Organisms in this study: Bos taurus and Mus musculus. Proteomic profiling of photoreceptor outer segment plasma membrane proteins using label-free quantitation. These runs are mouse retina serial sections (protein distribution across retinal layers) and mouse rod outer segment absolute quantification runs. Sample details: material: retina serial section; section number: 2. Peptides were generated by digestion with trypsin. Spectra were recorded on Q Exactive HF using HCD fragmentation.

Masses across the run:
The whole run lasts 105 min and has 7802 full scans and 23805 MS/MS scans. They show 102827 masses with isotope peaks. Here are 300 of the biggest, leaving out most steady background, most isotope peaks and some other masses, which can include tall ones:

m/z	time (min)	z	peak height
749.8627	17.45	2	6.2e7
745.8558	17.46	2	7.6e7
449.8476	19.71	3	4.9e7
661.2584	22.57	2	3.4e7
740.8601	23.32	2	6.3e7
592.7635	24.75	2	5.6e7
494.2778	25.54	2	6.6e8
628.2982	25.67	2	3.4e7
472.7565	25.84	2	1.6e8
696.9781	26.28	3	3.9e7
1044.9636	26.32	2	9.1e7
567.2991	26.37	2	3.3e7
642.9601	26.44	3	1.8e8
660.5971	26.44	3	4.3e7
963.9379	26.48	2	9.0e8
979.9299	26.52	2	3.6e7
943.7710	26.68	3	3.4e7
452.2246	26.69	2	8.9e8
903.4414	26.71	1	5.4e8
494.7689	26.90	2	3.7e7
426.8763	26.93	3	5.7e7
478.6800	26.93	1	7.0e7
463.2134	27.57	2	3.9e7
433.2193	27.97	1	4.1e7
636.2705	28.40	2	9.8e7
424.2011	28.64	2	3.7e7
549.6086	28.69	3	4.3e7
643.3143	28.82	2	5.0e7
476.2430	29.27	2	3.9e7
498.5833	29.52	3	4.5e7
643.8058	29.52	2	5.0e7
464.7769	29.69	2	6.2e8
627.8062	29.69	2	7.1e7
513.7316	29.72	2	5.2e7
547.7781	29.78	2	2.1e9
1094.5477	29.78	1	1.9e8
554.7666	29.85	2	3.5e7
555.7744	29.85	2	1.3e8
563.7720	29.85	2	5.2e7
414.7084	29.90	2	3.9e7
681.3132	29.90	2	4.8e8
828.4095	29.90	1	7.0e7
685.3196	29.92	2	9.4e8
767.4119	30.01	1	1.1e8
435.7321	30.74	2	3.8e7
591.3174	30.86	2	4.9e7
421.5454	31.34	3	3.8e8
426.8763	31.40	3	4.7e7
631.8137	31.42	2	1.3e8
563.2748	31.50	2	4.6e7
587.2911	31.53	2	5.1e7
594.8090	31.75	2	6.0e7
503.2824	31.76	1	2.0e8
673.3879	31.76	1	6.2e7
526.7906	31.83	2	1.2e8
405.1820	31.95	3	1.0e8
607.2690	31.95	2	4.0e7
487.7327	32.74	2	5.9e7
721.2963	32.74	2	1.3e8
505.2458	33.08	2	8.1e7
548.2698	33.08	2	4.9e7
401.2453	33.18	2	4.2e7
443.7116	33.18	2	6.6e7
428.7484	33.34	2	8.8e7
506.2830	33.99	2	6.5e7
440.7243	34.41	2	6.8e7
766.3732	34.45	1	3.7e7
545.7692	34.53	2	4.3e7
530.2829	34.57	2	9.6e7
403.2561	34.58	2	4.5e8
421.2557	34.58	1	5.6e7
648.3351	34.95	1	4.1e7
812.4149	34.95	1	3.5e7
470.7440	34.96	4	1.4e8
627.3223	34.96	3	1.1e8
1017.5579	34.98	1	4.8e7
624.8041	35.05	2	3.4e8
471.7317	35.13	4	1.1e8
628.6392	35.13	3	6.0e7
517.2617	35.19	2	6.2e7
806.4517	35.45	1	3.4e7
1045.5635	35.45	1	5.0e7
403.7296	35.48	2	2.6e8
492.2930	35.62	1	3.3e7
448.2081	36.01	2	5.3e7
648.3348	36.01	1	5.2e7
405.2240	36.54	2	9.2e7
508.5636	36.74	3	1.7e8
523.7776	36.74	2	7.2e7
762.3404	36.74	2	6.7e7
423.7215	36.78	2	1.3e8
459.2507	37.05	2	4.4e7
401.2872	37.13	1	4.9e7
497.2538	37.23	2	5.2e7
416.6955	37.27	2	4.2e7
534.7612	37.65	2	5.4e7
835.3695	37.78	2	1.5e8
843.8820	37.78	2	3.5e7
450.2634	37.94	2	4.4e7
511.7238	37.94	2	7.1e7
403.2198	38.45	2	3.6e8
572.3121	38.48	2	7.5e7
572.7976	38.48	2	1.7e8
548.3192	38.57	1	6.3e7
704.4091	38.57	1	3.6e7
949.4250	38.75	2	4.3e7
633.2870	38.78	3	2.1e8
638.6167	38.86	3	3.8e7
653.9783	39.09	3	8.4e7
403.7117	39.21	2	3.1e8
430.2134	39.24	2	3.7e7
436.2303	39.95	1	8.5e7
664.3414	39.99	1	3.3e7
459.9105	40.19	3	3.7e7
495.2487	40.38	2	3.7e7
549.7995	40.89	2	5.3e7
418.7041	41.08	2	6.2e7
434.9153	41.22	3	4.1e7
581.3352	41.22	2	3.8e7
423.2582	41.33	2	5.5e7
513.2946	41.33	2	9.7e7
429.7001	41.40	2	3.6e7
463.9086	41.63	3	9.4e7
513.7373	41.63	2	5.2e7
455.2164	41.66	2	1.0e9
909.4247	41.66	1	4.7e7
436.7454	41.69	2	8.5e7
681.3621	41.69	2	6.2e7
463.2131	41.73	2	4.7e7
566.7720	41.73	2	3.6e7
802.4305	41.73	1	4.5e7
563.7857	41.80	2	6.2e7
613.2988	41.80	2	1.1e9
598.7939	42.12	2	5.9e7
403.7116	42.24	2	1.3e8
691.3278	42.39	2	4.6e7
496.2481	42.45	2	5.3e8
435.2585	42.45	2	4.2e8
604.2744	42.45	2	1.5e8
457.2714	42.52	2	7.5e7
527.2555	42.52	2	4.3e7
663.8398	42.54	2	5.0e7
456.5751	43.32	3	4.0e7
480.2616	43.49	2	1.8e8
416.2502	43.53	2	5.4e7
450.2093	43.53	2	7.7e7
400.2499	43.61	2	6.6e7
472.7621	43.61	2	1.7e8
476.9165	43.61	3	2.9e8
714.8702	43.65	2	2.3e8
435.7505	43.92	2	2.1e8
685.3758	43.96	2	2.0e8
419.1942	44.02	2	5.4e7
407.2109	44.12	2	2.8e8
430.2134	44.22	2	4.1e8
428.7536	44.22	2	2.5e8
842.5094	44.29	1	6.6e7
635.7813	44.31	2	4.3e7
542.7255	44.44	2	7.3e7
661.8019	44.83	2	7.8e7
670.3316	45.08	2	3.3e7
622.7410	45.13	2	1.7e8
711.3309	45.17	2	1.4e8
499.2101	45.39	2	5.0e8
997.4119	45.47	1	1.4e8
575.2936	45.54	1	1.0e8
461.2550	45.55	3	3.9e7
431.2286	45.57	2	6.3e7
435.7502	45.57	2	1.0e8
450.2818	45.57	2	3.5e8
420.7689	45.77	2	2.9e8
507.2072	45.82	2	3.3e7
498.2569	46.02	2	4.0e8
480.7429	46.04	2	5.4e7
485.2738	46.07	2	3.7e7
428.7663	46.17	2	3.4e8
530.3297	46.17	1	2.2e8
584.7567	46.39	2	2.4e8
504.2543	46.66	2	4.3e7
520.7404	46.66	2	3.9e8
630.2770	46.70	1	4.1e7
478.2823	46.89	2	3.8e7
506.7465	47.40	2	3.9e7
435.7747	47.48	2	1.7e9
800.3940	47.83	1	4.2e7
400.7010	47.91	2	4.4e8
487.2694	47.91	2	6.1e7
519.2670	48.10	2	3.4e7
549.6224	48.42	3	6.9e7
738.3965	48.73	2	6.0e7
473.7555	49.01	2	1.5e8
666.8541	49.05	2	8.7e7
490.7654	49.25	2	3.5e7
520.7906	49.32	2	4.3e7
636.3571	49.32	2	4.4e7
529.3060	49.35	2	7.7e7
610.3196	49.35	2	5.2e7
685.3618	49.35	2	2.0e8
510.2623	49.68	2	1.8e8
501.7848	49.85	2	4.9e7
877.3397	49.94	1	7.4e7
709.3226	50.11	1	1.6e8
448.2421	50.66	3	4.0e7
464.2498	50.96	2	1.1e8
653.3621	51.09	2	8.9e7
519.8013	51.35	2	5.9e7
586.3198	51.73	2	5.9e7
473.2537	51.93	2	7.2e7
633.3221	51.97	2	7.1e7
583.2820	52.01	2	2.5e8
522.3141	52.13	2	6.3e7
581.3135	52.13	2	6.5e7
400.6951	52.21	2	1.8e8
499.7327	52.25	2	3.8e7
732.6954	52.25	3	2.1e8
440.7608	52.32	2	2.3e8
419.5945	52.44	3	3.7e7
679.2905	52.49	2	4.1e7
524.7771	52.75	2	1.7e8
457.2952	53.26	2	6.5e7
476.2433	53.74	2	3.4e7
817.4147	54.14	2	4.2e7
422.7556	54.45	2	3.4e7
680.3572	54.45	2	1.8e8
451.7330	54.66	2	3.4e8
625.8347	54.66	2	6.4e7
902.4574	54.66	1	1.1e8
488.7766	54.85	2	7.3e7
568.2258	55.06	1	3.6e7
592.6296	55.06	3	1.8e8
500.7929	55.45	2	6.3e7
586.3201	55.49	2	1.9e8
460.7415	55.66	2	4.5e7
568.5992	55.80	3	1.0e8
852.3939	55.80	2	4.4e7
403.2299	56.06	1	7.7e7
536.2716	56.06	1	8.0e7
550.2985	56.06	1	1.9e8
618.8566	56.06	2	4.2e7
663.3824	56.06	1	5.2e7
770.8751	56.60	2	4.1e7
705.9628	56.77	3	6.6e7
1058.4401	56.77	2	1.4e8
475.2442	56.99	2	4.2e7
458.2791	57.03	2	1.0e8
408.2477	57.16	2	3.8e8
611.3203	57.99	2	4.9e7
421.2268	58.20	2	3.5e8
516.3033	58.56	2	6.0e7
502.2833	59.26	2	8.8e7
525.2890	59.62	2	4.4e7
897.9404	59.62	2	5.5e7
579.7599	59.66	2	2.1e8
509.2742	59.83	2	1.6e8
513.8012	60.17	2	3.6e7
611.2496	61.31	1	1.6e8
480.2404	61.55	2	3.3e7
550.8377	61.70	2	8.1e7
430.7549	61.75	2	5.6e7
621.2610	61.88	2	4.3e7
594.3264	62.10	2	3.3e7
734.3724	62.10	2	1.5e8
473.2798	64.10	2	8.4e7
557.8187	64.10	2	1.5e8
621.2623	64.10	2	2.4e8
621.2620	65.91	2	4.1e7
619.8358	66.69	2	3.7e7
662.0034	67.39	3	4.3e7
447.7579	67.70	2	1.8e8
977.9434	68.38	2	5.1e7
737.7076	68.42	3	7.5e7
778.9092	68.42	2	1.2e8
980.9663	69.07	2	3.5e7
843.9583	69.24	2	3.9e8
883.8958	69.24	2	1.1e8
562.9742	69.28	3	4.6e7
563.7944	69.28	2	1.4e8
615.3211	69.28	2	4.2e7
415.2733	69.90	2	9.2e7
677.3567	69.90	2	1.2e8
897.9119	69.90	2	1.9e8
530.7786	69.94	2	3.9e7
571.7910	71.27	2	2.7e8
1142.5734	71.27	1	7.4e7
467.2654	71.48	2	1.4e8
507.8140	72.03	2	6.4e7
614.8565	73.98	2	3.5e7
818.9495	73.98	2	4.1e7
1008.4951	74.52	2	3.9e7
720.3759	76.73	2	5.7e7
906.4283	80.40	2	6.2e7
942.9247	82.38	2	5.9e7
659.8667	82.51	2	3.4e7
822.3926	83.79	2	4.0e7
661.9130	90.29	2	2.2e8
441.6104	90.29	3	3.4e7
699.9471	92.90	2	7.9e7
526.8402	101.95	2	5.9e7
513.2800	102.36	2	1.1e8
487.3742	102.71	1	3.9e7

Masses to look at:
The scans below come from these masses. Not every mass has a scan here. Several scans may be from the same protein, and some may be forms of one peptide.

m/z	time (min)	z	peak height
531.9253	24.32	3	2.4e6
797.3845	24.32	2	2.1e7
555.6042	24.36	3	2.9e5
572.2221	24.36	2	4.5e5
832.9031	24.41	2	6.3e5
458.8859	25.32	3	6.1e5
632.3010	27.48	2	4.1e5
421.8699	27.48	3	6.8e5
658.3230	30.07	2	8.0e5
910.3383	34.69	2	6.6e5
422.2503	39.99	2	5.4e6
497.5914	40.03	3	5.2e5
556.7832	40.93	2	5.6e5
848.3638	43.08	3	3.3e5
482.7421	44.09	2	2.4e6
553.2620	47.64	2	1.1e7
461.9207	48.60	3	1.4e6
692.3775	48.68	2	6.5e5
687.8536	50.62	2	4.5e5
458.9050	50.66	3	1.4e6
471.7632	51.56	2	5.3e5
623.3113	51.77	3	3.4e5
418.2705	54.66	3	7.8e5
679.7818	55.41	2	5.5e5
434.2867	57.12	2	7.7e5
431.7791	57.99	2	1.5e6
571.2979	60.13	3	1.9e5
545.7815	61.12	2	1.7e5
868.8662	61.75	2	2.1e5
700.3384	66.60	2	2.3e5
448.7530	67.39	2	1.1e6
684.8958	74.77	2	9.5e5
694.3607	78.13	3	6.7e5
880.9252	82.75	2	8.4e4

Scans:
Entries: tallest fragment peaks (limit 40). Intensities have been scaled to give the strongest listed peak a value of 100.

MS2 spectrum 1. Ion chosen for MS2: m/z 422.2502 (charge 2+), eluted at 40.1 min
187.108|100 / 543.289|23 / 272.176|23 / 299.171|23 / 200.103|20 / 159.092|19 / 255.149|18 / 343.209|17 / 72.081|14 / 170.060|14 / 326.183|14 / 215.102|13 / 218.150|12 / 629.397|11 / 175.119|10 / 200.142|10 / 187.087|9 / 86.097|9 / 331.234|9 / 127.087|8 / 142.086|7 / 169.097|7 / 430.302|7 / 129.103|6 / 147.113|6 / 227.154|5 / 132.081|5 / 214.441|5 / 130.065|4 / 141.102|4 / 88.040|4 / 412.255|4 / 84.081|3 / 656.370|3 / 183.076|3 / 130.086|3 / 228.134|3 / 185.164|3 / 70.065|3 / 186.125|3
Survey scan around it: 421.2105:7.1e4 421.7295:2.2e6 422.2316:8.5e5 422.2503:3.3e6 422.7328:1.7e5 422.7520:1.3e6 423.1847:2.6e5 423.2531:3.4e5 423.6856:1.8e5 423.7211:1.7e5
Top hit: DVAQVIAK
Conf.: secure, 99%
Next best: nothing close
From: Retinol dehydrogenase (Rdh8, D3Z6W3)
Assignments: 72.081 is imm. V | 84.081 is imm. K-NH3 | 86.097 is imm. L/I | 88.040 is a1 | 129.103 is y1-H2O | 130.086 is y1-NH3 | 147.113 is y1 | 187.108 is a2 | 200.103 is internal AQ | 215.102 is b2 | 218.150 is y2 | 228.134 is internal QV | 299.171 is internal VAQ | 331.234 is y3 | 412.255 is internal AQVI | 430.302 is y4 | 629.397 is y6

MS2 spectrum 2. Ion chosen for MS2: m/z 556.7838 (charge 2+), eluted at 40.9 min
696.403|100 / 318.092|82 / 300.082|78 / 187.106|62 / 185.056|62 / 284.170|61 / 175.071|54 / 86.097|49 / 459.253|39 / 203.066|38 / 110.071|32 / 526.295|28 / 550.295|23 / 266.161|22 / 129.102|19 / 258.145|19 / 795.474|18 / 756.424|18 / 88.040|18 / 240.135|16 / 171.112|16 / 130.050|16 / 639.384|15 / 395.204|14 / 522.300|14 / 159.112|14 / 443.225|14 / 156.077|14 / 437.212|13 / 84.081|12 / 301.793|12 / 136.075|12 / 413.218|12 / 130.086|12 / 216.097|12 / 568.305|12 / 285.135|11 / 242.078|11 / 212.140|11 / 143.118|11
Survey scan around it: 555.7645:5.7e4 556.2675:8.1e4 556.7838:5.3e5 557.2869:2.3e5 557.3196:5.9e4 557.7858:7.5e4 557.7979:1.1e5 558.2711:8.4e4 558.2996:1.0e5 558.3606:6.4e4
Top hit: DSDVGLLEHK
Conf.: secure, 99%
Next best: nothing close
From: ADP-ribosylation factor-like protein 13B (Arl13b, Q640N2)
Assignments: 84.081 is imm. K-NH3 | 86.097 is imm. L/I | 88.040 is a1 | 110.071 is imm. H | 129.102 is y1-H2O | 130.086 is y1-NH3 | 143.118 is internal GL-CO | 171.112 is internal GL | 175.071 is a2 | 185.056 is b2-H2O | 203.066 is b2 | 266.161 is y2-H2O | 284.170 is y2 | 300.082 is b3-H2O | 318.092 is b3 | 395.204 is y3-H2O | 413.218 is y3 | 526.295 is y4 | 639.384 is y5 | 696.403 is y6 | 795.474 is y7

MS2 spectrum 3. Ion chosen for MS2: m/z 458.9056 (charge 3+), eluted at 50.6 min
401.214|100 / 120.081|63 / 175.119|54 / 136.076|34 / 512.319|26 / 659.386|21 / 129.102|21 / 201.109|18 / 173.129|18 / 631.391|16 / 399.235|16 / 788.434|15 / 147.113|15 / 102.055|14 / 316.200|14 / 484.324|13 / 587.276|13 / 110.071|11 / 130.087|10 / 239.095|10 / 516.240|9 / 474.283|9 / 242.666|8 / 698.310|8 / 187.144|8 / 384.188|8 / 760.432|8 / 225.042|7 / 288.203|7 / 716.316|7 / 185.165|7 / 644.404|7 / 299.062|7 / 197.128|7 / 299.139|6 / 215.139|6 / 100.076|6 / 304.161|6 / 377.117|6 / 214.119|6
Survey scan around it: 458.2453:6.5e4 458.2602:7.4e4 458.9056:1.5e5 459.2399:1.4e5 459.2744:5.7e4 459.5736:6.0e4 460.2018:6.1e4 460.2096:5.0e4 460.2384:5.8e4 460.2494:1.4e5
Top hit: LRELFEADPER
Conf.: secure, 99%
Next best: nothing close
From: Glucose-6-phosphate isomerase (Gpi, P06745)
Assignments: 102.055 is imm. E | 120.081 is imm. F | 175.119 is y1 | 201.109 is y3 2+ | 304.161 is y2 | 384.188 is y3-NH3 | 399.235 is b3 | 401.214 is y3 | 484.324 is a4 | 512.319 is b4 | 516.240 is y4 | 587.276 is y5 | 631.391 is a5 | 659.386 is b5 | 698.310 is y6-H2O | 716.316 is y6 | 760.432 is a6 | 788.434 is b6

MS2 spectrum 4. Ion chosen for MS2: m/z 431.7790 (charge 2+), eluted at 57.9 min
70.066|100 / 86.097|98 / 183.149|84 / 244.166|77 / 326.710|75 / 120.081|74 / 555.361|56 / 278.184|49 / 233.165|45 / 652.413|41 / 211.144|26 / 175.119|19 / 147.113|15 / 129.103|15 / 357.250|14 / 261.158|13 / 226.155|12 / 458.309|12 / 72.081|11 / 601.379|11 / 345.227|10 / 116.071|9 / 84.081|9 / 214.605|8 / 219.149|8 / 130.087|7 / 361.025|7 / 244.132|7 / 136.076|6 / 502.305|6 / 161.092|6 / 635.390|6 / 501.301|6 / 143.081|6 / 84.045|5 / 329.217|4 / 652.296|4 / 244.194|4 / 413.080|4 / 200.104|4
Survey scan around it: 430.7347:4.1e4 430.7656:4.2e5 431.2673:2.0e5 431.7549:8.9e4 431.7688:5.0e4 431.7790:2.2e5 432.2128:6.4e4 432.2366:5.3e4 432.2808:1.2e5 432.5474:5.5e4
Top hit: PLPPLAVR
Conf.: secure, 98%
Next best: nothing close
From: ADP-ribosylation factor-like protein 13B (Arl13b, Q640N2)
Assignments: 70.066 is imm. P | 72.081 is imm. V | 86.097 is imm. L/I | 175.119 is y1 | 183.149 is a2 | 211.144 is b2 | 278.184 is y5 2+ | 326.710 is y6 2+ | 345.227 is y3 | 458.309 is y4 | 555.361 is y5 | 635.390 is y6-NH3 | 652.413 is y6

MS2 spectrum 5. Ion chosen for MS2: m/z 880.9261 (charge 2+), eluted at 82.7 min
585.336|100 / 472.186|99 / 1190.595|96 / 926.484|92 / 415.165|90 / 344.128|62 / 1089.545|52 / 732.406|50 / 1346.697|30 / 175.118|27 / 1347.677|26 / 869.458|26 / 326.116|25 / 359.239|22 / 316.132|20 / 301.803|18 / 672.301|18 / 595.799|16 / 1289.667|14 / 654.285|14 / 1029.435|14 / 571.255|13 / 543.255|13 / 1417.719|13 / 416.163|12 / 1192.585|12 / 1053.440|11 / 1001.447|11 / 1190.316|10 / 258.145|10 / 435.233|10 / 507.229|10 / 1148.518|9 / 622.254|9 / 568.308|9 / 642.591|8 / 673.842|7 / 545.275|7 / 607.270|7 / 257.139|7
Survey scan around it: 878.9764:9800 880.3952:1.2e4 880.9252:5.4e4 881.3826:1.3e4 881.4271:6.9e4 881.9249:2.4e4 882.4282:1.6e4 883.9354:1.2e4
Top hit: C[+39.9949]SIAGVTYGHFPELAR
Conf.: favoured, 70%
Next best: nothing close
From: Phospholipid-transporting ATPase IB (Atp8a2, P98200), if the peptide is right
Assignments: 175.118 is y1 | 258.145 is internal GVT | 316.132 is a3 | 326.116 is b3-H2O | 344.128 is b3 | 359.239 is y3 | 415.165 is b4 | 472.186 is b5 | 543.255 is a6 | 545.275 is y9 2+ | 568.308 is y5-NH3 | 571.255 is b6 | 585.336 is y5 | 595.799 is y10 2+ | 654.285 is b7-H2O | 672.301 is b7 | 673.842 is y12 2+ | 732.406 is y6 | 869.458 is y7 | 926.484 is y8 | 1001.447 is a10 | 1029.435 is b10 | 1089.545 is y9 | 1190.595 is y10 | 1289.667 is y11 | 1346.697 is y12 | 1417.719 is y13

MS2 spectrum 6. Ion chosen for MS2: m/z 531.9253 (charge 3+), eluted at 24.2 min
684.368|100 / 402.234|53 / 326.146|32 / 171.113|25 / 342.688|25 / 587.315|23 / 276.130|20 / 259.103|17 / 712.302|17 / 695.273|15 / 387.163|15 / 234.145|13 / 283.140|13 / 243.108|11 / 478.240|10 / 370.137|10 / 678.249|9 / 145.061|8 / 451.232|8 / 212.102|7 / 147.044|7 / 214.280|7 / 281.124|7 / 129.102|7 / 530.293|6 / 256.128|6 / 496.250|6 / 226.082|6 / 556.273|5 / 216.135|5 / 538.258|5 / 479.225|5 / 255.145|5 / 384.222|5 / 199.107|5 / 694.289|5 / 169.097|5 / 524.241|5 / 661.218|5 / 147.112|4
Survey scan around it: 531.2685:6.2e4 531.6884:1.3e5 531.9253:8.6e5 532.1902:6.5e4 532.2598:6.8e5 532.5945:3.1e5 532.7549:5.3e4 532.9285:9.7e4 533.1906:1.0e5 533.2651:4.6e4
Top hit: SGNQPGGNPTPGGAPASK
Conf.: secure, 99%
Next best: nothing close
From: Phosphodiesterase (Pde6a, Q8K0A8)
Assignments: 129.102 is y1-H2O | 145.061 is b2 | 147.112 is y1 | 169.097 is internal AP | 171.113 is internal PT-CO | 199.107 is internal PT | 212.102 is internal NP | 216.135 is y2-H2O | 234.145 is y2 | 243.108 is internal NQ | 256.128 is internal TPG | 259.103 is b3 | 283.140 is internal QPG | 326.146 is internal PGGN | 342.688 is y8 2+ | 370.137 is b4-NH3 | 384.222 is y4-H2O | 387.163 is b4 | 402.234 is y4 | 451.232 is internal PGGAPA | 530.293 is y6 | 587.315 is y7 | 684.368 is y8 | 694.289 is b8-H2O | 695.273 is b8-NH3 | 712.302 is b8

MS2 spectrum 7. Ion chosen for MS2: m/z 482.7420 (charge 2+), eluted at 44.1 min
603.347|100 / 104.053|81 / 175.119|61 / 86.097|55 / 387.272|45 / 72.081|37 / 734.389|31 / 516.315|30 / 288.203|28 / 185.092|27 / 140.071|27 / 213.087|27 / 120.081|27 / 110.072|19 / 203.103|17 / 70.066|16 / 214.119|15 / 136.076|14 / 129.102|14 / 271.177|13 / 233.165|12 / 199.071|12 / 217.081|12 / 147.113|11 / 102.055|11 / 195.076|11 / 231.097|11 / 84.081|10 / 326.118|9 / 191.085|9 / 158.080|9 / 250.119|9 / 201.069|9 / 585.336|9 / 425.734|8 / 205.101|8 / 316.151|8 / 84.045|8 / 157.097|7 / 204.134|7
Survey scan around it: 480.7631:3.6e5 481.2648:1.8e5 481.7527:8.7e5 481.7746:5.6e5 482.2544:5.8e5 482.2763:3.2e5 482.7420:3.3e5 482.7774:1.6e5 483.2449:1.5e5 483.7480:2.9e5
Top hit: ETMSEVLR
Conf.: secure, 99%
Next best: nothing close
From: ADP-ribosylation factor-like protein 13B (Arl13b, Q640N2)
Assignments: 72.081 is imm. V | 84.045 is imm. E-H2O | 86.097 is imm. L/I | 102.055 is a1 | 104.053 is imm. M | 175.119 is y1 | 199.071 is internal SE-H2O | 203.103 is a2 | 213.087 is b2-H2O | 217.081 is internal SE | 231.097 is b2 | 271.177 is y2-NH3 | 288.203 is y2 | 316.151 is internal SEV | 387.272 is y3 | 516.315 is y4 | 585.336 is y5-H2O | 603.347 is y5 | 734.389 is y6

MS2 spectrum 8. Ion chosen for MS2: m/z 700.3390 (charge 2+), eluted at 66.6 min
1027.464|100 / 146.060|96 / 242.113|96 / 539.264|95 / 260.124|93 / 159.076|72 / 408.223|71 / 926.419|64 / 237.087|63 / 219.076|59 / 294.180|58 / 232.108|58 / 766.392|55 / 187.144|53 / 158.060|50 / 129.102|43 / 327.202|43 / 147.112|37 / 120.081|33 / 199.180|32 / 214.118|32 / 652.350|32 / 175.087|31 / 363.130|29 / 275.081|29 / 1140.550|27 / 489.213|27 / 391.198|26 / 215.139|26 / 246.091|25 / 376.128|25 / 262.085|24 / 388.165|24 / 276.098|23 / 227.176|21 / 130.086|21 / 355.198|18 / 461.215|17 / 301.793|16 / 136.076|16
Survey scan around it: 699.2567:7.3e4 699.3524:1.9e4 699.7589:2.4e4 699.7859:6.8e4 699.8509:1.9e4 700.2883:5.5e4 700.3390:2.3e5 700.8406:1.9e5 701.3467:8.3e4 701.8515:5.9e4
Top hit: TGTLTC[+57.0215]NIMNFK
Conf.: secure, 99%
Next best: nothing close
From: Phospholipid-transporting ATPase IB (Atp8a2, P98200)
Assignments: 120.081 is imm. F | 129.102 is y1-H2O | 130.086 is y1-NH3 | 147.112 is y1 | 159.076 is b2 | 187.144 is internal TL-CO | 215.139 is internal TL | 242.113 is b3-H2O | 246.091 is internal MN | 260.124 is b3 | 262.085 is internal TC[+57.0215] | 275.081 is internal C[+57.0215]N | 294.180 is y2 | 355.198 is b4-H2O | 376.128 is internal TC[+57.0215]N | 388.165 is internal C[+57.0215]NI | 391.198 is y3-NH3 | 408.223 is y3 | 489.213 is internal LTC[+57.0215]N | 539.264 is y4 | 652.350 is y5 | 766.392 is y6 | 926.419 is y7 | 1027.464 is y8 | 1140.550 is y9

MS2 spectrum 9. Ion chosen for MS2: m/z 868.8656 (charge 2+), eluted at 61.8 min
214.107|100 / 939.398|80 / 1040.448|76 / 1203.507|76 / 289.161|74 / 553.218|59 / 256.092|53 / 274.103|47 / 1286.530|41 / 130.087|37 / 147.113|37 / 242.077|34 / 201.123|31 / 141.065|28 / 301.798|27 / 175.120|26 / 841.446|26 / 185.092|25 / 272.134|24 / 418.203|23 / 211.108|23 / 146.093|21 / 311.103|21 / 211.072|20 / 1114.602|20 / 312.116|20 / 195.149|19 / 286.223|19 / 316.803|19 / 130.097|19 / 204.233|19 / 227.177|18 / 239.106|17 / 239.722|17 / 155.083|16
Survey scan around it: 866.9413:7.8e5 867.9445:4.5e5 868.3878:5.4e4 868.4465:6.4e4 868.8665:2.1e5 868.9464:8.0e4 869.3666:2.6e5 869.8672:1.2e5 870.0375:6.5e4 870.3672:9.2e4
Top hit: GTDIM[+15.9949]YTGTLDC[+57.0215]W[+31.9898]R
Conf.: uncertain, 40%
Next best: nothing close
From: ADP/ATP translocase 2 (Slc25a5, P51881), if the peptide is right
Assignments: 141.065 is b2-H2O | 175.120 is y1 | 256.092 is b3-H2O | 274.103 is b3 | 553.218 is y3 | 939.398 is y7 | 1040.448 is y8 | 1203.507 is y9

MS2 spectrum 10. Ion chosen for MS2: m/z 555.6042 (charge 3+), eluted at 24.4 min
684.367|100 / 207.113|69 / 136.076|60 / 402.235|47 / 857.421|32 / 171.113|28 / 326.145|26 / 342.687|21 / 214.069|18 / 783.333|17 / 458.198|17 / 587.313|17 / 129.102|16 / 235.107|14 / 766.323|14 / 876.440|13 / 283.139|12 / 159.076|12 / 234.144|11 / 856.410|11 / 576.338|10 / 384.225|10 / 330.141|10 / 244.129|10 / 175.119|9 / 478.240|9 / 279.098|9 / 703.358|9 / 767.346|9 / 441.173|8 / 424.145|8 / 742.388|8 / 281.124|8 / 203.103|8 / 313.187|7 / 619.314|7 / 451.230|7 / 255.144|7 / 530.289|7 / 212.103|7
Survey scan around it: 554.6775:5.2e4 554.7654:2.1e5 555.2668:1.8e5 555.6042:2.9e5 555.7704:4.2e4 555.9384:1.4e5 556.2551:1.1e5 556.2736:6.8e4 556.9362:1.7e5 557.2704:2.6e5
Compared with scan 6, this peptide measures about 71.04 Da heavier. Recurring here: scan 6's y2, y4, y6, y7, y8 and y8 2+. Shifted by that mass: that scan's b3 to 330.141 (b4 here), b4 to 458.198 (b5 here), b8 to 783.333 (b9 here).
Top hit: ASGNQPGGNPTPGGAPASK
Conf.: secure, 99%
Next best: nothing close
From: Phosphodiesterase (Pde6a, Q8K0A8)
Assignments: 129.102 is y1-H2O | 159.076 is b2 | 212.103 is internal NP | 234.144 is y2 | 283.139 is internal QPG | 326.145 is internal PGGN | 330.141 is b4 | 342.687 is y8 2+ | 384.225 is y4-H2O | 402.235 is y4 | 441.173 is b5-NH3 | 451.230 is internal PGGAPA | 458.198 is b5 | 530.289 is y6 | 587.313 is y7 | 684.367 is y8 | 783.333 is b9

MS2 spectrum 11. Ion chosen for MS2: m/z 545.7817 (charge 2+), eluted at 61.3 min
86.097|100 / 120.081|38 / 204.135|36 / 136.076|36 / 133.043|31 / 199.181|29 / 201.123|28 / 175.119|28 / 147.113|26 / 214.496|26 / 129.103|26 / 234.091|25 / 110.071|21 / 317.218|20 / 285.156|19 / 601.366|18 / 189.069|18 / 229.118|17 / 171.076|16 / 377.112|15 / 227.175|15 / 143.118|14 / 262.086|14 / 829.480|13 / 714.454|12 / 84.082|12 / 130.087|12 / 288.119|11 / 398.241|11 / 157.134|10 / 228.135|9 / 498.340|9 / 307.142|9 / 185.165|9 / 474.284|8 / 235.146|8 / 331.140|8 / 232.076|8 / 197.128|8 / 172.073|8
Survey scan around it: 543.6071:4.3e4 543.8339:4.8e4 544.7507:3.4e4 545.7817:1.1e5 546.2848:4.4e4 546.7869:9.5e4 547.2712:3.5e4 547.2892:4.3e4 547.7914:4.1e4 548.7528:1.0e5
Top hit: C[+57.0215]TDLGNLLGK
Conf.: secure, 99%
Next best: nothing close
From: Phospholipid-transporting ATPase IB (Atp8a2, P98200)
Assignments: 84.082 is imm. K-NH3 | 86.097 is imm. L/I | 129.103 is y1-H2O | 130.087 is y1-NH3 | 133.043 is a1 | 147.113 is y1 | 172.073 is internal GN | 199.181 is internal LL-CO | 201.123 is internal DL-CO | 204.135 is y2 | 227.175 is internal LL | 228.135 is internal NL | 229.118 is internal DL | 234.091 is a2 | 262.086 is b2 | 285.156 is internal LGN | 317.218 is y3 | 377.112 is b3 | 398.241 is internal LGNL | 601.366 is y6 | 714.454 is y7 | 829.480 is y8

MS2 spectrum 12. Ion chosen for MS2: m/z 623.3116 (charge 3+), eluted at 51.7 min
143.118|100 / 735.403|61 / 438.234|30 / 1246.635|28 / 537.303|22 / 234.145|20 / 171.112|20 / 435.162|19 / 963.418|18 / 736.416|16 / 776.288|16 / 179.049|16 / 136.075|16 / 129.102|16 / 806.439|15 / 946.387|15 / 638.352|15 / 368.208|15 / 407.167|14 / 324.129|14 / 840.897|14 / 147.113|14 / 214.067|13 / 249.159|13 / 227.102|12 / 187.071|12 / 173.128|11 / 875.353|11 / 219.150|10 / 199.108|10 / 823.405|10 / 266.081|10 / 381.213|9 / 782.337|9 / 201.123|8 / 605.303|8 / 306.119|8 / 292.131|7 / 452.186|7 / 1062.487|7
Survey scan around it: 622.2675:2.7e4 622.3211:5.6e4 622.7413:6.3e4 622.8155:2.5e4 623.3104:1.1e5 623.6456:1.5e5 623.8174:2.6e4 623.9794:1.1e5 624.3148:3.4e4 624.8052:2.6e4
Top hit: GIQGEHPEDVAPTVGFSK
Conf.: secure, 99%
Next best: nothing close
From: ADP-ribosylation factor-like protein 13B (Arl13b, Q640N2)
Assignments: 129.102 is y1-H2O | 143.118 is a2 | 147.113 is y1 | 171.112 is b2 | 173.128 is internal TV-CO | 187.071 is internal GE | 199.108 is internal PT | 201.123 is internal TV | 227.102 is internal PE | 234.145 is y2 | 292.131 is internal GFS | 306.119 is internal GEH-H2O | 324.129 is internal GEH | 368.208 is y7 2+ | 381.213 is y3 | 438.234 is y4 | 452.186 is internal QGEH | 537.303 is y5 | 638.352 is y6 | 735.403 is y7 | 806.439 is y8 | 840.897 is y16-NH3 2+ | 946.387 is b9-NH3 | 963.418 is b9 | 1062.487 is b10 | 1246.635 is y12

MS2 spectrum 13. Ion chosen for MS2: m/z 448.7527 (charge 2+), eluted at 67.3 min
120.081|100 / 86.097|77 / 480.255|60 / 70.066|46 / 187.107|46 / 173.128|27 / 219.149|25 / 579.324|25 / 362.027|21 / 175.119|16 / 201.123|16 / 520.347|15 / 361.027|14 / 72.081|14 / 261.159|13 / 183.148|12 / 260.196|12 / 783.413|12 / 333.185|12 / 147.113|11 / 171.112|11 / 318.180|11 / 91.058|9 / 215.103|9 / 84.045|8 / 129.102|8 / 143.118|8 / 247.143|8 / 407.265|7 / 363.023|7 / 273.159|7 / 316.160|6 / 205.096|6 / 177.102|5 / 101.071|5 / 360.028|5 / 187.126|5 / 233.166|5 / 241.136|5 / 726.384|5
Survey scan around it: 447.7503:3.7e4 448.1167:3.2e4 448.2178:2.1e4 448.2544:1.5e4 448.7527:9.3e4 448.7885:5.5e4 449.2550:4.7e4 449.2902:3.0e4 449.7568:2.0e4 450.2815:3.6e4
Top hit: LGFVFTGR
Conf.: secure, 99%
Next best: nothing close
From: Phospholipid-transporting ATPase IB (Atp8a2, P98200)
Assignments: 72.081 is imm. V | 86.097 is imm. L/I | 120.081 is imm. F | 143.118 is a2 | 171.112 is b2 | 175.119 is y1 | 177.102 is internal GF-CO | 205.096 is internal GF | 219.149 is internal FV-CO | 247.143 is internal FV | 316.160 is y3-NH3 | 318.180 is b3 | 333.185 is y3 | 480.255 is y4 | 579.324 is y5 | 726.384 is y6 | 783.413 is y7

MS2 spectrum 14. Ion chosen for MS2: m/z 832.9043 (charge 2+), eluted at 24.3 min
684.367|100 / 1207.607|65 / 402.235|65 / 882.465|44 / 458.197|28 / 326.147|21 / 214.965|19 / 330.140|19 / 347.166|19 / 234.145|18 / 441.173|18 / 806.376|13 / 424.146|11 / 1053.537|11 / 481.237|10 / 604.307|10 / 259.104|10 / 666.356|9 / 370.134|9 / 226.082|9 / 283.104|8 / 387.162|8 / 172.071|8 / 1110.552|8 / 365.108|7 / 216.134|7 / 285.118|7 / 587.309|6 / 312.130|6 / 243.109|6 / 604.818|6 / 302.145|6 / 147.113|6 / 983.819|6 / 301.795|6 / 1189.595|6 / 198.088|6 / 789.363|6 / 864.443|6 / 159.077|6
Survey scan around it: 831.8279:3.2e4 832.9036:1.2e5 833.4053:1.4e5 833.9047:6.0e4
Same neutral mass as scan 10, at another charge and at about the same time. The peaks in common include scan 10's b2, b4, b5, y2, y4, y7 and y8.
Top hit: ASGNQPGGNPTPGGAPASK
Conf.: secure, 99%
Next best: nothing close
From: Phosphodiesterase (Pde6a, Q8K0A8)
Assignments: 147.113 is y1 | 159.077 is b2 | 172.071 is internal GN | 198.088 is b3-H2O | 216.134 is y2-H2O | 234.145 is y2 | 243.109 is internal NQ | 259.104 is internal SGN | 302.145 is a4 | 312.130 is b4-H2O | 326.147 is internal PGGN | 330.140 is b4 | 387.162 is internal SGNQ | 402.235 is y4 | 441.173 is b5-NH3 | 458.197 is b5 | 481.237 is internal PTPGGA | 587.309 is y7 | 604.307 is y14 2+ | 666.356 is y8-H2O | 684.367 is y8 | 882.465 is y10 | 1053.537 is y12 | 1110.552 is y13 | 1189.595 is y14-H2O | 1207.607 is y14

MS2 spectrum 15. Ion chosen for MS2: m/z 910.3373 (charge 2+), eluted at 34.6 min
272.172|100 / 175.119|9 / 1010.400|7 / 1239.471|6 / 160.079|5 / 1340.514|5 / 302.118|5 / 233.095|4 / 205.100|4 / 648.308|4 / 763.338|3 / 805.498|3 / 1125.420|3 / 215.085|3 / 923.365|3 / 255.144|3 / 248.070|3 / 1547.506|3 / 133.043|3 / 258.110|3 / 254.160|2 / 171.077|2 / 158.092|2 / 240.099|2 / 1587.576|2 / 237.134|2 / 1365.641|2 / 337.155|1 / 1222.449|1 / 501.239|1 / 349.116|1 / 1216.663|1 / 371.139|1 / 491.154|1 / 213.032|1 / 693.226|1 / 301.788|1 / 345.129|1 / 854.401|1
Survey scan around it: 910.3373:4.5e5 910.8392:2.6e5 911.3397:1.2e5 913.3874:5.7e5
Top hit: MTSC[+57.0215]TNDSC[+57.0215]DFNDPR
Conf.: secure, 99%
Next best: nothing close
From: Phospholipid-transporting ATPase IB (Atp8a2, P98200)
Assignments: 133.043 is imm. C(cam) | 158.092 is y1-NH3 | 175.119 is y1 | 205.100 is a2 | 215.085 is b2-H2O | 233.095 is b2 | 248.070 is internal SC[+57.0215] | 254.160 is y2-H2O | 255.144 is y2-NH3 | 272.172 is y2 | 302.118 is b3-H2O | 349.116 is internal TSC[+57.0215] | 491.154 is internal C[+57.0215]TND | 501.239 is y4 | 648.308 is y5 | 763.338 is y6 | 923.365 is y7 | 1010.400 is y8 | 1125.420 is y9 | 1222.449 is y10-NH3 | 1239.471 is y10 | 1340.514 is y11 | 1587.576 is y13

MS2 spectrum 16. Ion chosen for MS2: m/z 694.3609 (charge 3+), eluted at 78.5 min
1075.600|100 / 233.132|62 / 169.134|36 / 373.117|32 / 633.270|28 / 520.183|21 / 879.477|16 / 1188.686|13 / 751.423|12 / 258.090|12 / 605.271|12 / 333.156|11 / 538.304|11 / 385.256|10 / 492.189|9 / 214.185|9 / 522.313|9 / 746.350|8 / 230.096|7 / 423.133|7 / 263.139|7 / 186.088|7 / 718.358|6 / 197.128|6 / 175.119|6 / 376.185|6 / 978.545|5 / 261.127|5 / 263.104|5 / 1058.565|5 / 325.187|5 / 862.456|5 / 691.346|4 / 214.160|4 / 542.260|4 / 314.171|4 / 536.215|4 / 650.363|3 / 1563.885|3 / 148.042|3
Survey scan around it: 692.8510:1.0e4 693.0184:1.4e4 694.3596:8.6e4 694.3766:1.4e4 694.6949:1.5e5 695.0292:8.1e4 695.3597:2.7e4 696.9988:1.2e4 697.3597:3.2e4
Top hit: M[+15.9949]IPC[+57.0215]DFLIPVQTQHPIR
Conf.: secure, 99%
Next best: nothing close
From: Glucose-6-phosphate isomerase (Gpi, P06745)
Assignments: 175.119 is y1 | 197.128 is b2-CH4SO | 230.096 is internal PC[+57.0215]-CO | 233.132 is a2 | 258.090 is internal PC[+57.0215] | 261.127 is b2 | 263.104 is internal DF | 325.187 is internal PVQ | 373.117 is internal PC[+57.0215]D | 376.185 is internal DFL | 385.256 is y3 | 423.133 is internal C[+57.0215]DF | 520.183 is internal PC[+57.0215]DF | 522.313 is y4 | 536.215 is internal C[+57.0215]DFL | 538.304 is y9 2+ | 633.270 is internal PC[+57.0215]DFL | 650.363 is y5 | 746.350 is internal PC[+57.0215]DFLI | 751.423 is y6 | 862.456 is y14 2+ | 879.477 is y7 | 978.545 is y8 | 1058.565 is y9-NH3 | 1075.600 is y9 | 1188.686 is y10 | 1563.885 is y13

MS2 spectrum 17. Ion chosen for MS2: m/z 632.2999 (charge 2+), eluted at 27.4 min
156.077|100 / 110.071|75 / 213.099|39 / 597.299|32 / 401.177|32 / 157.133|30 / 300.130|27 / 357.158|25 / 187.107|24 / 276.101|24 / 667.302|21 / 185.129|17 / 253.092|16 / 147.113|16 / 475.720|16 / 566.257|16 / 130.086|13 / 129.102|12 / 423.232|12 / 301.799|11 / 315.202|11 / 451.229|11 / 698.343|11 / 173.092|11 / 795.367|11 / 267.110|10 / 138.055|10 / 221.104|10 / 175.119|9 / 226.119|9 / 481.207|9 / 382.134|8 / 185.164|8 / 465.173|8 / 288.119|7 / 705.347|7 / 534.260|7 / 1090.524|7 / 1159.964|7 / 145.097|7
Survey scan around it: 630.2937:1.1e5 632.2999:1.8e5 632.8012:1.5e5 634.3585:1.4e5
Top hit: ALEHDTPVTSGH
Conf.: secure, 99%
Next best: nothing close
From: Phospholipid-transporting ATPase IB (Atp8a2, P98200)
Assignments: 110.071 is imm. H | 156.077 is y1 | 157.133 is a2 | 185.129 is b2 | 213.099 is y2 | 253.092 is internal HD | 267.110 is internal EH | 300.130 is y3 | 382.134 is internal EHD | 401.177 is y4 | 423.232 is a4 | 451.229 is b4 | 475.720 is y9 2+ | 566.257 is b5 | 597.299 is y6 | 667.302 is b6 | 698.343 is y7 | 795.367 is y8-H2O | 1090.524 is b11-H2O

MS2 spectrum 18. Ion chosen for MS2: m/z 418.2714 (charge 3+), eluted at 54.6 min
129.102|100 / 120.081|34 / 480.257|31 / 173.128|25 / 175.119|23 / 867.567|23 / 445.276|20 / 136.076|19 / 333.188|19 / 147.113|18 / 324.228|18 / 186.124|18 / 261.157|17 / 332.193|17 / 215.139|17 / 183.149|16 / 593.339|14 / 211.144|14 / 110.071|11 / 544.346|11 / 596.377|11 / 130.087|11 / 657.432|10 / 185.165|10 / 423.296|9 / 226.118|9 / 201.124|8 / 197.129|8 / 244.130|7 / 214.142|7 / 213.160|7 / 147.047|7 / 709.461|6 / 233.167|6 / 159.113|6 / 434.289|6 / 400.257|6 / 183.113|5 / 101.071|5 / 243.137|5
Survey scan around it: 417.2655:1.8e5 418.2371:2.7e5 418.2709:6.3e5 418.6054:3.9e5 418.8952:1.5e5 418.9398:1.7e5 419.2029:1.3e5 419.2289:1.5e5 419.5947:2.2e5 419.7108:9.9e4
Top hit: ISGKPILVLANK
Conf.: secure, 99%
Next best: nothing close
From: ADP-ribosylation factor-like protein 13B (Arl13b, Q640N2)
Assignments: 129.102 is y1-H2O | 130.087 is y1-NH3 | 147.113 is y1 | 173.128 is a2 | 183.113 is b2-H2O | 201.124 is b2 | 244.130 is y2-NH3 | 261.157 is y2 | 324.228 is internal PIL | 332.193 is y3 | 423.296 is internal PILV | 434.289 is y8 2+ | 445.276 is y4 | 544.346 is y5 | 596.377 is b6 | 657.432 is y6 | 709.461 is b7 | 867.567 is y8

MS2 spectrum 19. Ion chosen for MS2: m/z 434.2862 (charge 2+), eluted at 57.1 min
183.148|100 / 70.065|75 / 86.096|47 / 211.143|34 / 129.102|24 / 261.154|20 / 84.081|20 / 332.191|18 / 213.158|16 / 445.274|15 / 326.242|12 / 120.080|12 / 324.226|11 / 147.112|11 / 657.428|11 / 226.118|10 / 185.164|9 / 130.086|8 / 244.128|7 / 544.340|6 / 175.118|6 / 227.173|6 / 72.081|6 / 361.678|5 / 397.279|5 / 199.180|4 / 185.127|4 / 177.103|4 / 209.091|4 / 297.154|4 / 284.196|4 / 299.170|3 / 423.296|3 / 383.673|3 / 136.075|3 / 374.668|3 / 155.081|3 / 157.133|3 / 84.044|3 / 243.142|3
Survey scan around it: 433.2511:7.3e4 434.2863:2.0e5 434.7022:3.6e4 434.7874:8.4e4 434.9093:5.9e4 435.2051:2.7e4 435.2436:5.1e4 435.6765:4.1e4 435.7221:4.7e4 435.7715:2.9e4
Against scan 18, the neutral mass is about 385.23 Da lighter. Shared peaks include that scan's y1, y2, y3, y4, y5 and y6. Shifted by that mass: scan 18's b6 to 211.143 (b2 here), b7 to 324.226 (b3 here).
Top hit: PILVLANK
Conf.: probable, 90%
Next best: PLLVLANK [outside chance, 5%]; PLLVIANK [outside chance, 5%]
The sequence fits with Ile and with Leu.
From: ADP-ribosylation factor-like protein 13B (Arl13b, Q640N2) (or a close relative)
Assignments for the leading candidate: 70.065 is imm. P | 72.081 is imm. V | 84.081 is imm. K-NH3 | 86.096 is imm. L/I | 129.102 is y1-H2O | 130.086 is y1-NH3 | 147.112 is y1 | 157.133 is internal LA-CO | 183.148 is a2 | 185.127 is internal LA | 185.164 is internal LV-CO | 199.180 is internal IL-CO | 211.143 is b2 | 213.158 is internal LV | 227.173 is internal IL | 243.142 is y2-H2O | 244.128 is y2-NH3 | 261.154 is y2 | 284.196 is internal VLA | 299.170 is internal LAN | 324.226 is b3 | 326.242 is internal ILV | 332.191 is y3 | 397.279 is internal LVLA | 423.296 is b4 | 445.274 is y4 | 544.340 is y5 | 657.428 is y6

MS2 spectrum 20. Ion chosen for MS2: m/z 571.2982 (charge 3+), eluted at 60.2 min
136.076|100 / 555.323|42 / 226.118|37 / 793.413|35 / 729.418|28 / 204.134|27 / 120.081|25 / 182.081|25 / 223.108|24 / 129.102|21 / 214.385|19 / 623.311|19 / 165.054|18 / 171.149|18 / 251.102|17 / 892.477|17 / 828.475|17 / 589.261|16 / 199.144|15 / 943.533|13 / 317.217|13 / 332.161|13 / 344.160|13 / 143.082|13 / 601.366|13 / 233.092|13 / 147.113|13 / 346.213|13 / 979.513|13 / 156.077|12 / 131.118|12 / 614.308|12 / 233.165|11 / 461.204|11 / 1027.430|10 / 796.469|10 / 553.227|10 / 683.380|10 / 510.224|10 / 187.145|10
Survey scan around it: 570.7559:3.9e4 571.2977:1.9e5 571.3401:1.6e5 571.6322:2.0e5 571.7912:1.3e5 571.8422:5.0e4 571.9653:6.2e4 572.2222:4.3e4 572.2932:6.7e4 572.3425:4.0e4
Against scan 11, this peptide measures about 621.32 Da heavier. The peaks in common include scan 11's y1, y2, y3 and y6.
Top hit: AAITQHC[+57.0215]TDLGNLLGK
Conf.: probable, 90%
Next best: nothing close
From: Phospholipid-transporting ATPase IB (Atp8a2, P98200)
Assignments: 129.102 is y1-H2O | 143.082 is b2 | 147.113 is y1 | 204.134 is y2 | 317.217 is y3 | 601.366 is y6 | 614.308 is y11 2+

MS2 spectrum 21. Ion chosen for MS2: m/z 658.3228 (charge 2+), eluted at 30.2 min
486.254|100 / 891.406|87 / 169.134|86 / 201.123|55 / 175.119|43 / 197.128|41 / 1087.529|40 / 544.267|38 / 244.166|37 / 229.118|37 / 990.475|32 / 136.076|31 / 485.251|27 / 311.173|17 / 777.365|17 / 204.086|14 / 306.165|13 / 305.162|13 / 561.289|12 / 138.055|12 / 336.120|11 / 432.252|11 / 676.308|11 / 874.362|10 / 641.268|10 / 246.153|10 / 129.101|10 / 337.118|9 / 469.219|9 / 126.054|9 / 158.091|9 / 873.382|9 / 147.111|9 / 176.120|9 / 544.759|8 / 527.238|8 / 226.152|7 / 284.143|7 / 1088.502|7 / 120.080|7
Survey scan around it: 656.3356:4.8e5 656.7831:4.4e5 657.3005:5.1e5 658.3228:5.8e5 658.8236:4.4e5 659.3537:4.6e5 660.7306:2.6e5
Top hit: VEPVNTDESTPK
Conf.: secure, 99%
Next best: nothing close
From: ADP-ribosylation factor-like protein 13B (Arl13b, Q640N2)
Assignments: 129.101 is y1-H2O | 147.111 is y1 | 169.134 is internal PV-CO | 197.128 is internal PV | 201.123 is a2 | 229.118 is b2 | 244.166 is y2 | 311.173 is internal PVN | 544.267 is y10 2+ | 561.289 is y5 | 777.365 is y7 | 891.406 is y8 | 990.475 is y9 | 1087.529 is y10

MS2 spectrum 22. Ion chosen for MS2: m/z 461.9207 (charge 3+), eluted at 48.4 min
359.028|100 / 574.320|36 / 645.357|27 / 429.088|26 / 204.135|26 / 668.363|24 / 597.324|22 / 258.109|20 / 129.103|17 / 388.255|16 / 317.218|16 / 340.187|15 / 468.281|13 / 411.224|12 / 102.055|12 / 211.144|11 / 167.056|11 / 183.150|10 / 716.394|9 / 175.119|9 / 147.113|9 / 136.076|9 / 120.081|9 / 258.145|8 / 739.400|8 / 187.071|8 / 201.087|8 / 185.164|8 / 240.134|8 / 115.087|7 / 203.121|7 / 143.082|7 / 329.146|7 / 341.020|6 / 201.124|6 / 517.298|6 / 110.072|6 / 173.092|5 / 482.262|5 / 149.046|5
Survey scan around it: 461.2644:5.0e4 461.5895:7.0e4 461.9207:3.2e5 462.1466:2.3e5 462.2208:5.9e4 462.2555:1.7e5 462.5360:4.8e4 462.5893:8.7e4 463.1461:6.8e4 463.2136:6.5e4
Top hit: KEPLEAAAGEALGK
Conf.: secure, 99%
Next best: nothing close
From: Retinol dehydrogenase (Rdh8, D3Z6W3)
Assignments: 102.055 is imm. E | 129.103 is y1-H2O | 147.113 is y1 | 204.135 is y2 | 240.134 is b2-H2O | 258.109 is internal AGE | 258.145 is b2 | 317.218 is y3 | 329.146 is internal AAGE | 340.187 is internal EPL | 388.255 is y4 | 411.224 is internal PLEA | 468.281 is b4 | 482.262 is internal PLEAA | 517.298 is y5 | 574.320 is y6 | 597.324 is b5 | 645.357 is y7 | 668.363 is b6 | 716.394 is y8 | 739.400 is b7

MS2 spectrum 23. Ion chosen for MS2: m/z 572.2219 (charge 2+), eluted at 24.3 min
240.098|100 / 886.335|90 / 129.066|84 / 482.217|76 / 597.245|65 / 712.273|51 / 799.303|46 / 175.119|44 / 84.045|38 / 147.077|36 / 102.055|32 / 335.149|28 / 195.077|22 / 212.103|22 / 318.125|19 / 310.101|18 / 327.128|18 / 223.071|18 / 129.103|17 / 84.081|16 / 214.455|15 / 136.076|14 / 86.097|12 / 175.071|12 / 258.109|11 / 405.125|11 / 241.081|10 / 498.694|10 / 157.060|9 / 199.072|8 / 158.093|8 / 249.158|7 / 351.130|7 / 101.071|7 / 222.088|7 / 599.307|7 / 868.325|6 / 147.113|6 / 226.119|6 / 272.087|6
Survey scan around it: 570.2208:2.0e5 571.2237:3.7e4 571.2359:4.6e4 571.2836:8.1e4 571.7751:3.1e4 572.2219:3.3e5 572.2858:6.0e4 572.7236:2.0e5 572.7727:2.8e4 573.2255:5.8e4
Top hit: EQSSDDFC[+57.0215]R
Conf.: secure, 99%
Next best: nothing close
From: Phospholipid-transporting ATPase IB (Atp8a2, P98200)
Assignments: 84.045 is imm. E-H2O | 101.071 is imm. Q | 102.055 is a1 | 147.077 is internal SS-CO | 157.060 is internal SS-H2O | 158.093 is y1-NH3 | 175.071 is internal SS | 175.119 is y1 | 240.098 is b2-H2O | 241.081 is b2-NH3 | 258.109 is b2 | 318.125 is y2-NH3 | 327.128 is b3-H2O | 335.149 is y2 | 405.125 is internal SSDD | 482.217 is y3 | 498.694 is y8-H2O 2+ | 597.245 is y4 | 712.273 is y5 | 799.303 is y6 | 868.325 is y7-H2O | 886.335 is y7

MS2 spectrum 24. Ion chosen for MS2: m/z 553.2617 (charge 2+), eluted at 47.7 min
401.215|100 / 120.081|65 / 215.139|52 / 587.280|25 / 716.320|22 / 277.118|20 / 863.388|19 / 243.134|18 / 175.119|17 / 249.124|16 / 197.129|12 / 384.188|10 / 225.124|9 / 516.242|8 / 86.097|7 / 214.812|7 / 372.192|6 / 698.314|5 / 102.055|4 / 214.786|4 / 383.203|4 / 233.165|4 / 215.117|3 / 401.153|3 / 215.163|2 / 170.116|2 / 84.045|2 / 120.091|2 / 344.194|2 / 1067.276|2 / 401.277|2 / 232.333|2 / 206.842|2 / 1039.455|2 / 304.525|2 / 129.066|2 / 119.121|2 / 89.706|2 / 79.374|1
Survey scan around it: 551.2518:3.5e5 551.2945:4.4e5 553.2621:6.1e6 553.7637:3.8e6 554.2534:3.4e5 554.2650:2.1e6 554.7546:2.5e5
Against scan 3, this peptide measures about 269.19 Da lighter. The peaks in common include scan 3's y1, y3, y4, y5 and y6. Moved by the same mass: that scan's b4 to 243.134 (b2 here).
Top hit: ELFEADPER
Conf.: secure, 99%
Next best: nothing close
From: Glucose-6-phosphate isomerase (Gpi, P06745)
Assignments: 84.045 is imm. E-H2O | 86.097 is imm. L/I | 102.055 is a1 | 120.081 is imm. F | 175.119 is y1 | 215.139 is a2 | 225.124 is b2-H2O | 243.134 is b2 | 249.124 is internal FE-CO | 277.118 is internal FE | 372.192 is b3-H2O | 383.203 is y3-H2O | 384.188 is y3-NH3 | 401.215 is y3 | 516.242 is y4 | 587.280 is y5 | 698.314 is y6-H2O | 716.320 is y6 | 863.388 is y7

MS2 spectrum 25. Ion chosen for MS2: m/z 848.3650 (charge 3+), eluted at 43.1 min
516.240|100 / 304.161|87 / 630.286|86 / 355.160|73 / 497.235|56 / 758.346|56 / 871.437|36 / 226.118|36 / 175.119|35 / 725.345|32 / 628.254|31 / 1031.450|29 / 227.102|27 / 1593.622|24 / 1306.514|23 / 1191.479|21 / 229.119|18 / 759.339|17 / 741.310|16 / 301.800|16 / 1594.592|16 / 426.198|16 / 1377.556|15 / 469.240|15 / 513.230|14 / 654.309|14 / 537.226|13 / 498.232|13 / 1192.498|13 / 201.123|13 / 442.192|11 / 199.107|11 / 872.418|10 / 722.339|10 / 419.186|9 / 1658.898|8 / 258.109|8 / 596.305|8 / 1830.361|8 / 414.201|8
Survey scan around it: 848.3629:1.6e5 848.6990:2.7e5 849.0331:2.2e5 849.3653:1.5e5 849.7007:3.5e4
Top hit: VEPEQAAPQSEADC[+57.0215]C[+57.0215]LQNPDER
Conf.: secure, 99%
Next best: nothing close
From: ADP-ribosylation factor-like protein 13B (Arl13b, Q640N2)
Assignments: 175.119 is y1 | 199.107 is internal EP-CO | 201.123 is a2 | 226.118 is internal PQ | 227.102 is internal EP | 229.119 is b2 | 258.109 is internal EQ | 304.161 is y2 | 355.160 is internal PEQ | 419.186 is y3 | 426.198 is internal PEQA | 442.192 is internal PQSE | 497.235 is internal PEQAA | 498.232 is y4-H2O | 513.230 is internal PQSEA | 516.240 is y4 | 628.254 is internal PQSEAD | 630.286 is y5 | 654.309 is b6 | 725.345 is b7 | 741.310 is y6-NH3 | 758.346 is y6 | 871.437 is y7 | 1031.450 is y8 | 1191.479 is y9 | 1306.514 is y10 | 1377.556 is y11 | 1593.622 is y13

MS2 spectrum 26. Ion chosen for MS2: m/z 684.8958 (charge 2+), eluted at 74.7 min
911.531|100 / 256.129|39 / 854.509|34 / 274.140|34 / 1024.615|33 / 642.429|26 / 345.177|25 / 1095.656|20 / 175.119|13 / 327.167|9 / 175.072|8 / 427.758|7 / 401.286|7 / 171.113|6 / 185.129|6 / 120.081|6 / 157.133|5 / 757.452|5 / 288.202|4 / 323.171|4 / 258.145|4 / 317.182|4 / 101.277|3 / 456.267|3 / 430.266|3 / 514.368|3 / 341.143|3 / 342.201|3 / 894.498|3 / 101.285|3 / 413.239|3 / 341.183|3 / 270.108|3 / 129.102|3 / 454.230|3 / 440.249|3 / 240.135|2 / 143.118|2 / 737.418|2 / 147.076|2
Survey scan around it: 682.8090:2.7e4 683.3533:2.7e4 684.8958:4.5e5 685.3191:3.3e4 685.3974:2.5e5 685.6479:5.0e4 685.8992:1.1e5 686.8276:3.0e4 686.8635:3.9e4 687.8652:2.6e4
Top hit: SSVALGPDQILLR
Conf.: secure, 99%
Next best: nothing close
From: Phospholipid-transporting ATPase IB (Atp8a2, P98200)
Assignments: 143.118 is internal VA-CO | 147.076 is a2 | 157.133 is internal AL-CO | 171.113 is internal VA | 175.072 is b2 | 175.119 is y1 | 185.129 is internal AL | 240.135 is internal SVA-H2O | 256.129 is b3-H2O | 258.145 is internal SVA | 270.108 is internal GPD | 274.140 is b3 | 288.202 is y2 | 317.182 is a4 | 327.167 is b4-H2O | 341.143 is internal PDQ | 345.177 is b4 | 401.286 is y3 | 427.758 is y7 2+ | 440.249 is b5-H2O | 454.230 is internal PDQI | 456.267 is y8 2+ | 514.368 is y4 | 642.429 is y5 | 757.452 is y6 | 854.509 is y7 | 894.498 is y8-NH3 | 911.531 is y8 | 1024.615 is y9 | 1095.656 is y10

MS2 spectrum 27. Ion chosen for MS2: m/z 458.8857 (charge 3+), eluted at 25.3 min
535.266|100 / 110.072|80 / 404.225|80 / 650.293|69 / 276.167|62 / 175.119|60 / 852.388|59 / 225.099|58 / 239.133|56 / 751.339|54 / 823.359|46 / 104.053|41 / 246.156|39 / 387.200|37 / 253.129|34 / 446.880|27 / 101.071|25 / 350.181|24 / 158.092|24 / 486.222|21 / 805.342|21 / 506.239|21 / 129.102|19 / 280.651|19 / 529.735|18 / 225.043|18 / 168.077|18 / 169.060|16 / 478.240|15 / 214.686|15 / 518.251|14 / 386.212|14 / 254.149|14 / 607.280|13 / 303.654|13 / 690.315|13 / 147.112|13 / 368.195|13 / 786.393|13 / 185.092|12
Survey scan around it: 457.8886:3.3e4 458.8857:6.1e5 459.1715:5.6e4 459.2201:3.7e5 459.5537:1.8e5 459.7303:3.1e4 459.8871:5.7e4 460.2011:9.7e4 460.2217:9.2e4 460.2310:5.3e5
Top hit: QGLSHTTDMQTR
Conf.: secure, 99%
Next best: nothing close
From: Phospholipid-transporting ATPase IB (Atp8a2, P98200)
Assignments: 101.071 is a1 | 104.053 is imm. M | 110.072 is imm. H | 158.092 is a2 | 168.077 is b2-H2O | 169.060 is b2-NH3 | 175.119 is y1 | 225.099 is internal SH | 253.129 is b5-H2O 2+ | 276.167 is y2 | 303.654 is b6-H2O 2+ | 368.195 is b4-H2O | 386.212 is y3-H2O | 387.200 is y3-NH3 | 404.225 is y3 | 506.239 is b5-NH3 | 529.735 is y9-H2O 2+ | 535.266 is y4 | 607.280 is b6-NH3 | 650.293 is y5 | 751.339 is y6 | 823.359 is b8-NH3 | 852.388 is y7

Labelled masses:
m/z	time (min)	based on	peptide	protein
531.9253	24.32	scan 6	SGNQPGGNPTPGGAPASK	Pde6a
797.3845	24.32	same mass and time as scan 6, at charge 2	SGNQPGGNPTPGGAPASK	Pde6a
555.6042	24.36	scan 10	ASGNQPGGNPTPGGAPASK	Pde6a
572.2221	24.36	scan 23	EQSSDDFC[+57.0215]R	Atp8a2
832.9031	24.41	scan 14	ASGNQPGGNPTPGGAPASK	Pde6a
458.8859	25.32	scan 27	QGLSHTTDMQTR	Atp8a2
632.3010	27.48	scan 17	ALEHDTPVTSGH	Atp8a2
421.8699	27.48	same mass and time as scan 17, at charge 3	ALEHDTPVTSGH	Atp8a2
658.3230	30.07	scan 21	VEPVNTDESTPK	Arl13b
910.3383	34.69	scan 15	MTSC[+57.0215]TNDSC[+57.0215]DFNDPR	Atp8a2
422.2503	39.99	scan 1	DVAQVIAK	Rdh8
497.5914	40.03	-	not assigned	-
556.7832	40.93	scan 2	DSDVGLLEHK	Arl13b
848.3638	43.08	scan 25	VEPEQAAPQSEADC[+57.0215]C[+57.0215]LQNPDER	Arl13b
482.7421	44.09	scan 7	ETMSEVLR	Arl13b
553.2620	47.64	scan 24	ELFEADPER	Gpi
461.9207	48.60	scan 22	KEPLEAAAGEALGK	Rdh8
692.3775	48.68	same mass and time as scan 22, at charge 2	KEPLEAAAGEALGK	Rdh8
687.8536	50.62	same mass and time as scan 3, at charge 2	LRELFEADPER	Gpi
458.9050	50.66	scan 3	LRELFEADPER	Gpi
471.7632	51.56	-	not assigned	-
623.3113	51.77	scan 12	GIQGEHPEDVAPTVGFSK	Arl13b
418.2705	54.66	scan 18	ISGKPILVLANK	Arl13b
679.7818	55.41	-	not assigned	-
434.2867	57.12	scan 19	PILVLANK	Arl13b (or a close relative)
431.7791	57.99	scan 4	PLPPLAVR	Arl13b
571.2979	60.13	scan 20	AAITQHC[+57.0215]TDLGNLLGK	Atp8a2
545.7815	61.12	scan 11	C[+57.0215]TDLGNLLGK	Atp8a2
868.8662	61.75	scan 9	GTDIM[+15.9949]YTGTLDC[+57.0215]W[+31.9898]R (only a guess)	Slc25a5, if the peptide is right
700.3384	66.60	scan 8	TGTLTC[+57.0215]NIMNFK	Atp8a2
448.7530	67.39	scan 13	LGFVFTGR	Atp8a2
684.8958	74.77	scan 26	SSVALGPDQILLR	Atp8a2
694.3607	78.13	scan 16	M[+15.9949]IPC[+57.0215]DFLIPVQTQHPIR	Gpi
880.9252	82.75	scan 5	C[+39.9949]SIAGVTYGHFPELAR (uncertain)	Atp8a2, if the peptide is right

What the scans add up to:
- Scans 1 and 22: 2 peptides of Retinol dehydrogenase (Rdh8, D3Z6W3). These scans cover residues 45-58 and 238-245 of its 317 residues.
- Scans 2, 4, 7, 12, 18, 19, 21 and 25: 8 peptides of ADP-ribosylation factor-like protein 13B (Arl13b, Q640N2). These scans cover residues 40-57, 109-116, 120-131, 282-313, 358-369 and 408-415 of its 427 residues. 1 of the peptides could also come from a close relative.
- Scans 3, 16 and 24: 3 peptides of Glucose-6-phosphate isomerase (Gpi, P06745). These scans cover residues 26-36 and 401-417 of its 558 residues.
- Scans 6, 10 and 14: 2 peptides of Phosphodiesterase (Pde6a, Q8K0A8). These scans cover residues 837-855 of its 860 residues.
- Scans 8, 11, 13, 15, 17, 20, 23, 26 and 27: 9 peptides of Phospholipid-transporting ATPase IB (Atp8a2, P98200). These scans cover residues 177-188, 220-232, 390-401, 419-442, 498-505, 701-716 and 942-953 of its 1148 residues. Scan 5 may belong here too.